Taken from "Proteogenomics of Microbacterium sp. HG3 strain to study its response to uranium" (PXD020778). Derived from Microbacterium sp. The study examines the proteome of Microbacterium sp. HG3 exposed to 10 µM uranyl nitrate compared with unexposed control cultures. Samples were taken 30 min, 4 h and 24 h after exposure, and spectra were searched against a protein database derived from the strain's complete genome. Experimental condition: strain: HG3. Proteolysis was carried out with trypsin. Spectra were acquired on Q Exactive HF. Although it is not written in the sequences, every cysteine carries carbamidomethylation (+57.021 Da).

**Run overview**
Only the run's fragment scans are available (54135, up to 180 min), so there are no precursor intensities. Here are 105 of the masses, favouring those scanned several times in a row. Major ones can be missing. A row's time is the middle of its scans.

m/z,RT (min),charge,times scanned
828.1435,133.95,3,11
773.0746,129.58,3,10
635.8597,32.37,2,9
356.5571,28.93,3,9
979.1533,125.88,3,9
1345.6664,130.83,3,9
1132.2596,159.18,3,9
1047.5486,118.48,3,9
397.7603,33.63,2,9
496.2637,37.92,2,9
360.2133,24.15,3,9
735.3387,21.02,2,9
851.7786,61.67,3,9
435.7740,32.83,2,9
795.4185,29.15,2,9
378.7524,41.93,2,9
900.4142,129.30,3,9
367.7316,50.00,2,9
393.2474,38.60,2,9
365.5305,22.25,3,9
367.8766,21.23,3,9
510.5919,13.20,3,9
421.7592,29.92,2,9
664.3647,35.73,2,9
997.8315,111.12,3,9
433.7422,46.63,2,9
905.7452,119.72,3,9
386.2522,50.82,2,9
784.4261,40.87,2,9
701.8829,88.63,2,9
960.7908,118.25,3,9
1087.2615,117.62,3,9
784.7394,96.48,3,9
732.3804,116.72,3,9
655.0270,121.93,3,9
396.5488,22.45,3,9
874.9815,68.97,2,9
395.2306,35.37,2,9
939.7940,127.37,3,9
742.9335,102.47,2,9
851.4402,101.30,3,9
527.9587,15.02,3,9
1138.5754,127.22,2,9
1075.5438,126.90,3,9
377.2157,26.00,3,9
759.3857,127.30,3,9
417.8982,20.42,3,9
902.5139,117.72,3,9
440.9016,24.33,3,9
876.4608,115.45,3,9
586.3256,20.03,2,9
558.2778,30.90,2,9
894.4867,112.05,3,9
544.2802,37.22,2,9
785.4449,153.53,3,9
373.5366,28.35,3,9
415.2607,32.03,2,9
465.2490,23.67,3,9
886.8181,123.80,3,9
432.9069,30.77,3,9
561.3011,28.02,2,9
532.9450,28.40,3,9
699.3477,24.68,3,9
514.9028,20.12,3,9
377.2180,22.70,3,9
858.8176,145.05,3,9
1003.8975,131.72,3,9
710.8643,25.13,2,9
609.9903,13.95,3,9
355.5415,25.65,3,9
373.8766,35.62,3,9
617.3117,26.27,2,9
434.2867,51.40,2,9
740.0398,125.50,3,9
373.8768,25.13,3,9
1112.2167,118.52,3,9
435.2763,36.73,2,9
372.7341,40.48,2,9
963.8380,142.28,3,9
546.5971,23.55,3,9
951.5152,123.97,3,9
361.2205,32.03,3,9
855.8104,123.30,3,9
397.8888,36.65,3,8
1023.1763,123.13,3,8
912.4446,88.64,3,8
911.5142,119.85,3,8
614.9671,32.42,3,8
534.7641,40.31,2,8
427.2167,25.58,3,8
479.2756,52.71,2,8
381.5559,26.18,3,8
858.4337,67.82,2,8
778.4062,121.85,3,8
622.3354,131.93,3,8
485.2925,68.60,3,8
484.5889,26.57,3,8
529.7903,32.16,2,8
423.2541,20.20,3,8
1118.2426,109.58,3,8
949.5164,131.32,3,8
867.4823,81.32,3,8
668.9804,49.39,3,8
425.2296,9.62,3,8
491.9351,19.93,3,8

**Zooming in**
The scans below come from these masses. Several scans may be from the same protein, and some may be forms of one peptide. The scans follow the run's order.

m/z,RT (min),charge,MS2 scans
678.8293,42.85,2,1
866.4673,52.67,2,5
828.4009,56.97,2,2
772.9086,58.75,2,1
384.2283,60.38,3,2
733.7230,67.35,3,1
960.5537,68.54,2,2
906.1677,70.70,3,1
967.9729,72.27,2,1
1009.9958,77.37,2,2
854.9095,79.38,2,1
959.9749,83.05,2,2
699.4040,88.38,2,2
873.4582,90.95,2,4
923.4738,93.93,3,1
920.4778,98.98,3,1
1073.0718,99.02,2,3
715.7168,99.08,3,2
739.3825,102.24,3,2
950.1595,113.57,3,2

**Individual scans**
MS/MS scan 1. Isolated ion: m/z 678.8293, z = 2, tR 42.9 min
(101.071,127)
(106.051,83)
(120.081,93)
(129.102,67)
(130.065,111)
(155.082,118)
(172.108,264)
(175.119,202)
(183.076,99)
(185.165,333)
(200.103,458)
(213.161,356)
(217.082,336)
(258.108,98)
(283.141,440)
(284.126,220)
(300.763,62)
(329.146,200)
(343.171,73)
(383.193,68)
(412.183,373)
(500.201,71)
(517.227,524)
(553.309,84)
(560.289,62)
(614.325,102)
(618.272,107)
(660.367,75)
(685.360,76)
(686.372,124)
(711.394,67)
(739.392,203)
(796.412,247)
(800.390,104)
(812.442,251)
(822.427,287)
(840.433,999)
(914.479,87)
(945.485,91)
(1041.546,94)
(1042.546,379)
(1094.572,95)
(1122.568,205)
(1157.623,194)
Candidate sequences:
1) EGRPIWTPGQES, probability 99%
Source protein: Uncharacterized protein (F6W70_12175, A0AAD3X2W3, Microbacterium maritypicum)
Peak assignments: 106.051 -> y1 | 517.227 -> y5 | 618.272 -> y6 | 343.171 -> b3 | 553.309 -> b5 | 739.392 -> b6 | 840.433 -> b7 | 1122.568 -> b10 | 217.082 -> y2-18 | 500.201 -> y5-17 | 822.427 -> b7-18 | 711.394 -> a6 | 812.442 -> a7 | 1094.572 -> a10 | 283.141 -> int(PGQ) | 412.183 -> int(PGQE) | 101.071 -> Imm-Q

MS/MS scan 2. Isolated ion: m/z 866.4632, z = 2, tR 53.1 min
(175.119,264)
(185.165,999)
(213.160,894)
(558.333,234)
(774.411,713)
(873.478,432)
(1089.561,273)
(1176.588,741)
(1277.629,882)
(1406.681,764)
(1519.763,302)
Candidate sequences:
1) IVIETSSEVSEGNVIR, probability 99%
Peak assignments: 175.119 -> y1 | 558.333 -> y5 | 774.411 -> y7 | 873.478 -> y8 | 1089.561 -> y10 | 1176.588 -> y11 | 1277.629 -> y12 | 1406.681 -> y13 | 1519.763 -> y14 | 213.160 -> b2 | 185.165 -> a2

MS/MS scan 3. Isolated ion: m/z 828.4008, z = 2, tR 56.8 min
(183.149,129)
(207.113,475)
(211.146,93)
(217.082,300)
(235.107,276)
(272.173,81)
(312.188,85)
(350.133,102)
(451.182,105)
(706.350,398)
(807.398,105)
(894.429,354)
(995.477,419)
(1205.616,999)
Candidate sequences:
1) SFDTPLTSTPSSYPR, probability 99%
Peak assignments: 272.173 -> y2 | 706.350 -> y6 | 807.398 -> y7 | 894.429 -> y8 | 995.477 -> y9 | 1205.616 -> y11 | 235.107 -> b2 | 350.133 -> b3 | 451.182 -> b4 | 207.113 -> a2 | 183.149 -> int(PL-28) | 211.146 -> int(PL) | 217.082 -> int(DT)

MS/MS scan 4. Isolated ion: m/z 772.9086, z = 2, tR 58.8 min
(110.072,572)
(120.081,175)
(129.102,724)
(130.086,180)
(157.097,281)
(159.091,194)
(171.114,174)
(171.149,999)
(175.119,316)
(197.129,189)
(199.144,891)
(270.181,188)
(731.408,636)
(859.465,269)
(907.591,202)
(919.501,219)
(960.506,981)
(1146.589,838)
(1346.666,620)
Candidate sequences:
1) VVAEWTQSELQVR, probability 99%
Peak assignments: 175.119 -> y1 | 731.408 -> y6 | 859.465 -> y7 | 960.506 -> y8 | 1146.589 -> y9 | 1346.666 -> y11 | 199.144 -> b2 | 270.181 -> b3 | 171.149 -> a2 | 171.114 -> int(VA) | 159.091 -> Imm-W

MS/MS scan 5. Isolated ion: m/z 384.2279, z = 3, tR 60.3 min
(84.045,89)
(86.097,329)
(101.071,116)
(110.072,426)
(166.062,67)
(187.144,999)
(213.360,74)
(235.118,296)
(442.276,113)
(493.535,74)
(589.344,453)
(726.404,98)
Candidate sequences:
1) TLLPHFGLPR, probability 90%
Peak assignments: 442.276 -> y4 | 589.344 -> y5 | 726.404 -> y6 | 187.144 -> a2 | 235.118 -> int(PH) | 86.097 -> Imm-L/I | 110.072 -> Imm-H

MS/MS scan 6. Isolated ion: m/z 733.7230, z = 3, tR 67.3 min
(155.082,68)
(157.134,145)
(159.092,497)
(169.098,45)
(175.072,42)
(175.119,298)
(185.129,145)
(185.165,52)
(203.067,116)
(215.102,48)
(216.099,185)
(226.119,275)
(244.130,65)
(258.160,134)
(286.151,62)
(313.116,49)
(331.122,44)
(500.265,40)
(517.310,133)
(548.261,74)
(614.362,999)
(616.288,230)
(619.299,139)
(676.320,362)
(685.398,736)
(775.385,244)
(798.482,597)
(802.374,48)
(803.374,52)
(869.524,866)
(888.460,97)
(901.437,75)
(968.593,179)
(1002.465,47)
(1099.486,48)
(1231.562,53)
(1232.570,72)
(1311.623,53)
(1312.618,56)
Candidate sequences:
1) TDKDGVWVDSQVAIAPTLQR, probability 90%
Peak assignments: 175.119 -> y1 | 517.310 -> y4 | 614.362 -> y5 | 685.398 -> y6 | 798.482 -> y7 | 869.524 -> y8 | 968.593 -> y9 | 616.288 -> b6 | 802.374 -> b7 | 901.437 -> b8 | 1231.562 -> b11 | 286.151 -> y2-17 | 1312.618 -> b12-18 | 157.134 -> int(AI-28) | 169.098 -> int(AP) | 175.072 -> int(DS-28) | 185.129 -> int(AI) | 203.067 -> int(DS) | 215.102 -> int(VD) | 216.099 -> int(SQ) | 244.130 -> int(DK) | 159.092 -> Imm-W | 1232.570 -> b11 isotope

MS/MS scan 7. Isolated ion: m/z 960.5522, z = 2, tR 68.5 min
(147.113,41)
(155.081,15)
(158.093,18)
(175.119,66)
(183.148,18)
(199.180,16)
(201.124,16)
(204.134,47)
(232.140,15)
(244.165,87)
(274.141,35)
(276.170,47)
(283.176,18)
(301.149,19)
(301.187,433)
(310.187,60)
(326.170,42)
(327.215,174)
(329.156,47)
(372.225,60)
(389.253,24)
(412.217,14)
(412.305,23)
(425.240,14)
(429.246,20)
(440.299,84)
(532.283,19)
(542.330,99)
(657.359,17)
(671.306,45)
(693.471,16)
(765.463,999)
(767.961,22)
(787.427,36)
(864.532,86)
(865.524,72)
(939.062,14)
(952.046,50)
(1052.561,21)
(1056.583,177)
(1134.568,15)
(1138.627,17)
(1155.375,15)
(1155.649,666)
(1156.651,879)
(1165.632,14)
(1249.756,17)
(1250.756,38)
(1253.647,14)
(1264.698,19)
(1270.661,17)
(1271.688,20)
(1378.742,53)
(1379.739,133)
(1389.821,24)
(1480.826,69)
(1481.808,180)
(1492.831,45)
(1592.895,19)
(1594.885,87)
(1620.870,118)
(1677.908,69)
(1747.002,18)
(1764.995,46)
Candidate sequences:
1) IGRLPIDVPAGVTVSVNGR, probability 90%
Peak assignments: 175.119 -> y1 | 232.140 -> y2 | 532.283 -> y5 | 1056.583 -> y11 | 1155.649 -> y12 | 1480.826 -> y15 | 327.215 -> b3 | 440.299 -> b4 | 765.463 -> b7 | 864.532 -> b8 | 158.093 -> y1-17 | 329.156 -> y3-17 | 1138.627 -> y12-17 | 1253.647 -> y13-17 | 310.187 -> b3-17 | 412.305 -> a4 | 952.046 -> prec-17^2 | 201.124 -> int(VT) | 301.149 -> int(SVN) | 326.170 -> int(PID) | 425.240 -> int(PIDV) | 1156.651 -> y12 isotope
Looks chimeric with: AAEDAGRPVAILVDLQGPK (2+), giving 147.113 -> y1 | 244.165 -> y2 | 301.187 -> y3 | 429.246 -> y4 | 542.330 -> y5 | 657.359 -> y6 | 671.306 -> b7 | 1249.756 -> y12 | 1378.742 -> b14

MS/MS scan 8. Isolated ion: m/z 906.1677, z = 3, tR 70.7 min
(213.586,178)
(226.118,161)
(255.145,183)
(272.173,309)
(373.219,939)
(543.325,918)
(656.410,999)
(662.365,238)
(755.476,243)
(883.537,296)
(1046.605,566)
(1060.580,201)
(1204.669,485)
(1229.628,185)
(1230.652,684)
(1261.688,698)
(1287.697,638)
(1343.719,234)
Candidate sequences:
1) VPLSQHPTVTLGGPAGGTYQVIGITPR, probability 90%
Peak assignments: 272.173 -> y2 | 373.219 -> y3 | 543.325 -> y5 | 656.410 -> y6 | 755.476 -> y7 | 883.537 -> y8 | 1046.605 -> y9 | 1204.669 -> y11 | 1261.688 -> y12 | 662.365 -> b6 | 1060.580 -> b10 | 1287.697 -> b13 | 255.145 -> y2-17 | 226.118 -> int(GPA)

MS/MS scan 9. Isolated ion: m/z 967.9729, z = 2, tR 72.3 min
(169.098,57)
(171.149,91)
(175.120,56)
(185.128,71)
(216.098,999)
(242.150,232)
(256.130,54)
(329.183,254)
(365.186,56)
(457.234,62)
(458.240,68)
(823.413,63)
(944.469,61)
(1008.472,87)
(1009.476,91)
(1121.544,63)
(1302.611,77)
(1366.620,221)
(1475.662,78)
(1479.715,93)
Candidate sequences:
1) SQLQIDEIDADSALAM(+15.99)AK, probability 90%
Peak assignments: 365.186 -> y3 | 1008.472 -> y10 | 1121.544 -> y11 | 216.098 -> b2 | 329.183 -> b3 | 457.234 -> b4 | 944.469 -> y10-64 | 185.128 -> int(AL) | 242.150 -> int(QL) | 1009.476 -> y10 isotope

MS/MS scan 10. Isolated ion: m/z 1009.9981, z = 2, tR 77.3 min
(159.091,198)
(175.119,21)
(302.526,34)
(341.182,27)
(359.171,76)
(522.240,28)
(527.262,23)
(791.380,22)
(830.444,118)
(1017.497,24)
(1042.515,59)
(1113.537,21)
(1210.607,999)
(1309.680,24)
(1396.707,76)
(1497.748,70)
Candidate sequences:
1) TAWYTSVPAPDGVAAEVER, probability 80%
2) TAWYTSVPAPDGVAAEIDR, probability 10%
The fragments do not clearly separate these candidates.
Peak assignments for the leading candidate: 175.119 -> y1 | 830.444 -> y8 | 1042.515 -> y10 | 1113.537 -> y11 | 1210.607 -> y12 | 1309.680 -> y13 | 1396.707 -> y14 | 1497.748 -> y15 | 359.171 -> b3 | 522.240 -> b4 | 791.380 -> b7-18 | 159.091 -> Imm-W

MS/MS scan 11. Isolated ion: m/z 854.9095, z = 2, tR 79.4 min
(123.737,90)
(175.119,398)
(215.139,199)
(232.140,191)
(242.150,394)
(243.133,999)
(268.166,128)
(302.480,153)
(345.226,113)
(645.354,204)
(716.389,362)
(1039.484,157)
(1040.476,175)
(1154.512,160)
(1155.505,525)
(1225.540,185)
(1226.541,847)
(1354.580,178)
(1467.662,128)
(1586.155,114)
Candidate sequences:
1) IELQADCYAGGWLGR, probability 99%
Peak assignments: 175.119 -> y1 | 232.140 -> y2 | 345.226 -> y3 | 645.354 -> y6 | 716.389 -> y7 | 1039.484 -> y9 | 1154.512 -> y10 | 1225.540 -> y11 | 243.133 -> b2 | 215.139 -> a2 | 242.150 -> int(LQ)

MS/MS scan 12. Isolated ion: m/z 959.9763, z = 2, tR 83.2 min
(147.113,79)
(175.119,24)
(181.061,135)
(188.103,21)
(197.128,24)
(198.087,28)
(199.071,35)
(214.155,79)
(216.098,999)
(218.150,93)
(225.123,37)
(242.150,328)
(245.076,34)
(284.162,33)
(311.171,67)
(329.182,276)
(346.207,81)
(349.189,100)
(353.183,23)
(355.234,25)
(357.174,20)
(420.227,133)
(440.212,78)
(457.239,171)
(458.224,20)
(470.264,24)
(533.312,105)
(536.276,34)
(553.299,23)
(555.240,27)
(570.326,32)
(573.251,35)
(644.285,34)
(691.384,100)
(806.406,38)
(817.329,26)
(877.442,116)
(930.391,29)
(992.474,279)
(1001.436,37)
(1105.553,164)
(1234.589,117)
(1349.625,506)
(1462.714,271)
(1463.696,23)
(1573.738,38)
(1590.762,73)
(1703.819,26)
Against scan 9, the neutral mass is about 15.99 Da lighter. The peaks in common include that scan's b2, b3 and b4. Shifted by that mass: that scan's y3 to 349.189, y10 to 992.474, y11 to 1105.553.
Candidate sequences:
1) SQLQIDEIDADSALAMAK, probability 99%
Peak assignments: 147.113 -> y1 | 218.150 -> y2 | 349.189 -> y3 | 420.227 -> y4 | 533.312 -> y5 | 691.384 -> y7 | 806.406 -> y8 | 877.442 -> y9 | 992.474 -> y10 | 1105.553 -> y11 | 1234.589 -> y12 | 1349.625 -> y13 | 1462.714 -> y14 | 1590.762 -> y15 | 216.098 -> b2 | 329.182 -> b3 | 457.239 -> b4 | 570.326 -> b5 | 1573.738 -> y15-17 | 198.087 -> b2-18 | 199.071 -> b2-17 | 311.171 -> b3-18 | 440.212 -> b4-17 | 553.299 -> b5-17 | 188.103 -> a2 | 214.155 -> int(QL-28) | 242.150 -> int(QL) | 245.076 -> int(DE) | 355.234 -> int(LQI) | 357.174 -> int(QID) | 470.264 -> int(LQID)

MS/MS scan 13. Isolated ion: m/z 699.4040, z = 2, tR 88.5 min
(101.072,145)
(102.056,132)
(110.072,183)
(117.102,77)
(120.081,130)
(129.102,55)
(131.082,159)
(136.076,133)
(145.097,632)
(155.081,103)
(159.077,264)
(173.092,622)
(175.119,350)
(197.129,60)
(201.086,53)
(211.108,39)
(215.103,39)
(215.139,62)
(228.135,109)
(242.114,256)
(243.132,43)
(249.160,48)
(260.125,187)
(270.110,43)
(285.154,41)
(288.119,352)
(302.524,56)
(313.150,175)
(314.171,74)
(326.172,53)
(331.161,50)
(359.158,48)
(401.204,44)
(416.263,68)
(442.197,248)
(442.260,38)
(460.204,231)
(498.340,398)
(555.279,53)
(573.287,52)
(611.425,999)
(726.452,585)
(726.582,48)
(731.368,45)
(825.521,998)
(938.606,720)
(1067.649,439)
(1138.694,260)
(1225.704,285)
Candidate sequences:
1) TASAEIVDLPLLR, probability 99%
Peak assignments: 175.119 -> y1 | 498.340 -> y4 | 611.425 -> y5 | 726.452 -> y6 | 825.521 -> y7 | 938.606 -> y8 | 1067.649 -> y9 | 1138.694 -> y10 | 173.092 -> b2 | 260.125 -> b3 | 331.161 -> b4 | 460.204 -> b5 | 573.287 -> b6 | 155.081 -> b2-18 | 242.114 -> b3-18 | 313.150 -> b4-18 | 442.197 -> b5-18 | 555.279 -> b6-18 | 145.097 -> a2 | 131.082 -> int(AS-28) | 159.077 -> int(AS) | 201.086 -> int(AE) | 215.103 -> int(VD) | 215.139 -> int(EI-28) | 243.132 -> int(EI) | 270.110 -> int(SAE-18) | 288.119 -> int(SAE) | 314.171 -> int(AEI) | 326.172 -> int(DLP) | 359.158 -> int(ASAE) | 401.204 -> int(SAEI) | 102.056 -> Imm-E

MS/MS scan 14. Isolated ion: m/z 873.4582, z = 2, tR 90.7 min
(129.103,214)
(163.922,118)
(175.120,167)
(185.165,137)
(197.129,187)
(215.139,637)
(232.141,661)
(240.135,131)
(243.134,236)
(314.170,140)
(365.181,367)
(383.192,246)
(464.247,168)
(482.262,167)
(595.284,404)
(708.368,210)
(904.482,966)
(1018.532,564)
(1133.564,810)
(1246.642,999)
Candidate sequences:
1) ELASVIDNPVITFDGR, probability 99%
Peak assignments: 175.120 -> y1 | 232.141 -> y2 | 595.284 -> y5 | 708.368 -> y6 | 904.482 -> y8 | 1018.532 -> y9 | 1133.564 -> y10 | 1246.642 -> y11 | 243.134 -> b2 | 314.170 -> b3 | 383.192 -> b4-18 | 482.262 -> b5-18 | 215.139 -> a2 | 197.129 -> int(PV)

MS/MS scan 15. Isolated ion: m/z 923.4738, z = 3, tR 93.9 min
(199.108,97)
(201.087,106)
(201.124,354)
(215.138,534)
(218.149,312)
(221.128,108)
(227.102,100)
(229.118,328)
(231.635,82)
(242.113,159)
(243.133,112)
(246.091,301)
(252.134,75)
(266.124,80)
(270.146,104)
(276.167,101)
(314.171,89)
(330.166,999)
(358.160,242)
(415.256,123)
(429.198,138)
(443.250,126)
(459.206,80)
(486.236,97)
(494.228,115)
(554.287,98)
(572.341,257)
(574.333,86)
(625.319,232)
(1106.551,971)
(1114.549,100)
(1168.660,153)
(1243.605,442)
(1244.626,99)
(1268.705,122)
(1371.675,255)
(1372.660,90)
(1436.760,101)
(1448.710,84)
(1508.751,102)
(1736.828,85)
Candidate sequences:
1) TIDLEALYIDLHQHPELSFQETR, probability 90%
Source protein: Amidohydrolase (PWF71_02075, A0AAJ5VC13, Microbacterium maritypicum)
Peak assignments: 276.167 -> y2 | 1106.551 -> y9 | 1243.605 -> y10 | 1371.675 -> y11 | 1736.828 -> y14 | 215.138 -> b2 | 330.166 -> b3 | 443.250 -> b4 | 554.287 -> b5-18 | 625.319 -> b6-18 | 415.256 -> a4 | 199.108 -> int(PE-28) | 201.087 -> int(EA) | 201.124 -> int(LS) | 227.102 -> int(PE) | 229.118 -> int(ID) | 243.133 -> int(LE) | 266.124 -> int(HQ) | 314.171 -> int(LEA) | 358.160 -> int(DLE) | 429.198 -> int(DLEA)

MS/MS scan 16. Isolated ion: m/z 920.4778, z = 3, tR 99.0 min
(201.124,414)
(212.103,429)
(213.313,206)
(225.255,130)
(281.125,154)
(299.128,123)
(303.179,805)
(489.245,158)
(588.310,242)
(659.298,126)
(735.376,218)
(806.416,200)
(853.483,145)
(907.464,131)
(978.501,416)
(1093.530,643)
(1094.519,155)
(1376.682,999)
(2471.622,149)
Candidate sequences:
1) SIASGASILALPNSTPSVDATAFVADGAR, probability 90%
Peak assignments: 303.179 -> y3 | 489.245 -> y5 | 588.310 -> y6 | 735.376 -> y7 | 806.416 -> y8 | 907.464 -> y9 | 978.501 -> y10 | 1093.530 -> y11 | 1376.682 -> y14 | 201.124 -> b2 | 853.483 -> b10-18 | 212.103 -> int(PN)

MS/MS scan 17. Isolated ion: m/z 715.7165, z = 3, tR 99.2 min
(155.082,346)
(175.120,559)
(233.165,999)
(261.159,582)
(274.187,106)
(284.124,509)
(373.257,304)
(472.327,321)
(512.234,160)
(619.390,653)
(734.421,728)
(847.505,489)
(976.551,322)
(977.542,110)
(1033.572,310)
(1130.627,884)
Candidate sequences:
1) LFAGASGPLSNPGEIDFVVVR, probability 80%
2) LFSGASGPLANPGEIDFVVVR, probability 20%
The fragments do not clearly separate these candidates.
Peak assignments for the leading candidate: 175.120 -> y1 | 274.187 -> y2 | 373.257 -> y3 | 472.327 -> y4 | 619.390 -> y5 | 734.421 -> y6 | 847.505 -> y7 | 976.551 -> y8 | 1033.572 -> y9 | 1130.627 -> y10 | 261.159 -> b2 | 233.165 -> a2 | 155.082 -> int(GP) | 284.124 -> int(PGE) | 512.234 -> int(PGEID)

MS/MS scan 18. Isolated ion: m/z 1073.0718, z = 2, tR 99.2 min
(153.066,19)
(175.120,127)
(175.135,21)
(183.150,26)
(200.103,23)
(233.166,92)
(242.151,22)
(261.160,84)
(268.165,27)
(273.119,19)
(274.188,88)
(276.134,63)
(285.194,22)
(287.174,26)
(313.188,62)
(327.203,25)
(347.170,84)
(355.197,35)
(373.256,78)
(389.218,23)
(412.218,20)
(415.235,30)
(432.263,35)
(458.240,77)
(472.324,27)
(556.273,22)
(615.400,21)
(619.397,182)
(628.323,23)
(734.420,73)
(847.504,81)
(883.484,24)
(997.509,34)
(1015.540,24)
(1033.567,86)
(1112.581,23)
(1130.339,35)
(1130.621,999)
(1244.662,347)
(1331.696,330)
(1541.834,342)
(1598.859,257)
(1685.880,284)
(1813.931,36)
Candidate sequences:
1) LFAGASGPLSNPGEIDFVVVR, probability 99%
Peak assignments: 175.120 -> y1 | 274.188 -> y2 | 373.256 -> y3 | 472.324 -> y4 | 619.397 -> y5 | 734.420 -> y6 | 847.504 -> y7 | 1033.567 -> y9 | 1130.621 -> y10 | 1244.662 -> y11 | 1331.696 -> y12 | 1541.834 -> y14 | 1598.859 -> y15 | 1685.880 -> y16 | 1813.931 -> y18 | 261.160 -> b2 | 389.218 -> b4 | 1112.581 -> b12 | 997.509 -> b11-18 | 233.166 -> a2 | 200.103 -> int(AGA) | 268.165 -> int(GPL) | 273.119 -> int(GASG) | 276.134 -> int(FAG) | 347.170 -> int(FAGA) | 355.197 -> int(SGPL) | 412.218 -> int(PLSN)

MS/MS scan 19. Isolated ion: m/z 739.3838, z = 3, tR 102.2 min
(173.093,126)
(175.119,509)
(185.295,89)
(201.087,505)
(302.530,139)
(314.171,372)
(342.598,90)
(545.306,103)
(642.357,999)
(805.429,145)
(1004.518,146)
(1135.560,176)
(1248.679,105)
Candidate sequences:
1) AELVGIEQQLMAQYPALADR, probability 90%
Peak assignments: 175.119 -> y1 | 545.306 -> y5 | 642.357 -> y6 | 805.429 -> y7 | 1004.518 -> y9 | 1135.560 -> y10 | 201.087 -> b2 | 314.171 -> b3 | 173.093 -> a2

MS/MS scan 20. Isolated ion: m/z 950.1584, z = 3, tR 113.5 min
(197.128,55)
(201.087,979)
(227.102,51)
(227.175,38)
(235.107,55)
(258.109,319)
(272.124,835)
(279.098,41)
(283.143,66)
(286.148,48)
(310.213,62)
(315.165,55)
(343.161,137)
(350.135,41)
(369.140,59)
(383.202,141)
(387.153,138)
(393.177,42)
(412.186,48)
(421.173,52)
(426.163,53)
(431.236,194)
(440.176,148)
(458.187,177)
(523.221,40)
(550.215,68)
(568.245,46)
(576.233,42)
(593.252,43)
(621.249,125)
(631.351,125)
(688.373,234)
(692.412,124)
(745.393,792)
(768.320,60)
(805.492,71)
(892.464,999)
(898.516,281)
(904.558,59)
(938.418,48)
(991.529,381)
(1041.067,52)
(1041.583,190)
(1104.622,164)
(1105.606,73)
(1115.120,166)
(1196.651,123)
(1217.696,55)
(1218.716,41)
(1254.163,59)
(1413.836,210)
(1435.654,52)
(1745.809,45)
Candidate sequences:
1) AEAADYFGLDPERPVLLVFGGSLGAQR, probability 99%
Peak assignments: 431.236 -> y4 | 631.351 -> y6 | 688.373 -> y7 | 745.393 -> y8 | 892.464 -> y9 | 991.529 -> y10 | 1104.622 -> y11 | 1217.696 -> y12 | 1413.836 -> y14 | 898.516 -> y17^2 | 1041.067 -> y20^2 | 201.087 -> b2 | 272.124 -> b3 | 343.161 -> b4 | 458.187 -> b5 | 621.249 -> b6 | 768.320 -> b7 | 938.418 -> b9 | 1435.654 -> b13 | 286.148 -> y2-17 | 1105.606 -> y21-18^2 | 440.176 -> b5-18 | 315.165 -> a4 | 593.252 -> a6 | 197.128 -> int(PV) | 227.102 -> int(PE) | 227.175 -> int(LL) | 258.109 -> int(AAD) | 279.098 -> int(DY) | 310.213 -> int(PVL) | 350.135 -> int(ADY) | 383.202 -> int(PER) | 387.153 -> int(EAAD) | 421.173 -> int(AADY) | 426.163 -> int(DYF) | 692.412 -> int(PERPVL)

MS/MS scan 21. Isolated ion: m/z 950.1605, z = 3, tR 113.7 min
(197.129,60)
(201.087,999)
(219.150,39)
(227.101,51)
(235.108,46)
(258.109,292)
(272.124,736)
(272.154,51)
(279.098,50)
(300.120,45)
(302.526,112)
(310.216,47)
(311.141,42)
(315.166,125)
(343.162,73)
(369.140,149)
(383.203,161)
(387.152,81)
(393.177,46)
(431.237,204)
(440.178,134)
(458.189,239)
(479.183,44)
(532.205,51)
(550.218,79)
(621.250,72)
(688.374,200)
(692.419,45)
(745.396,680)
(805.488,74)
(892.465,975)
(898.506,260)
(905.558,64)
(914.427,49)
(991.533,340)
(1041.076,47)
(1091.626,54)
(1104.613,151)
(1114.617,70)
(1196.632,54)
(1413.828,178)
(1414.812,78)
The same precursor as scan 20 and at about the same time. Shared peaks include scan 20's y7, y8, y9, y10, y11, y14, y17^2 and y20^2.
Candidate sequences:
1) AEAADYFGLDPERPVLLVFGGSLGAQR, probability 99%
Peak assignments: 431.237 -> y4 | 688.374 -> y7 | 745.396 -> y8 | 892.465 -> y9 | 991.533 -> y10 | 1104.613 -> y11 | 1413.828 -> y14 | 898.506 -> y17^2 | 1041.076 -> y20^2 | 1114.617 -> y21^2 | 201.087 -> b2 | 272.124 -> b3 | 343.162 -> b4 | 458.189 -> b5 | 621.250 -> b6 | 440.178 -> b5-18 | 315.166 -> a4 | 197.129 -> int(PV) | 227.101 -> int(PE) | 258.109 -> int(AAD) | 279.098 -> int(DY) | 311.141 -> int(YF) | 383.203 -> int(PER) | 387.152 -> int(EAAD)

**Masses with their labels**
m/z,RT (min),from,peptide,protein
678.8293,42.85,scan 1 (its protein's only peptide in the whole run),EGRPIWTPGQES,Uncharacterized protein (A0AAD3X2W3) (rests on one peptide)
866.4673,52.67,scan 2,IVIETSSEVSEGNVIR,-
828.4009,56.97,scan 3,SFDTPLTSTPSSYPR,-
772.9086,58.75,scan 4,VVAEWTQSELQVR,-
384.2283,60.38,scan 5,TLLPHFGLPR,-
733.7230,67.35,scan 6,TDKDGVWVDSQVAIAPTLQR,-
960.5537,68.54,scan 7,IGRLPIDVPAGVTVSVNGR,-
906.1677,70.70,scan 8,VPLSQHPTVTLGGPAGGTYQVIGITPR,-
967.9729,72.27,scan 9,SQLQIDEIDADSALAM(+15.99)AK,-
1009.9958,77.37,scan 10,TAWYTSVPAPDGVAAEVER (uncertain),-
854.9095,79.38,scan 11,IELQADCYAGGWLGR,-
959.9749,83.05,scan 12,SQLQIDEIDADSALAMAK,-
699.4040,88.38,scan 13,TASAEIVDLPLLR,-
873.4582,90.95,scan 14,ELASVIDNPVITFDGR,-
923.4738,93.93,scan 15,TIDLEALYIDLHQHPELSFQETR,Amidohydrolase (A0AAJ5VC13)
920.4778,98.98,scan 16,SIASGASILALPNSTPSVDATAFVADGAR,-
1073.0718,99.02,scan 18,LFAGASGPLSNPGEIDFVVVR,-
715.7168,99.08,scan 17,LFAGASGPLSNPGEIDFVVVR (uncertain),-
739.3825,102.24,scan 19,AELVGIEQQLMAQYPALADR,-
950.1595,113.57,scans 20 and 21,AEAADYFGLDPERPVLLVFGGSLGAQR,-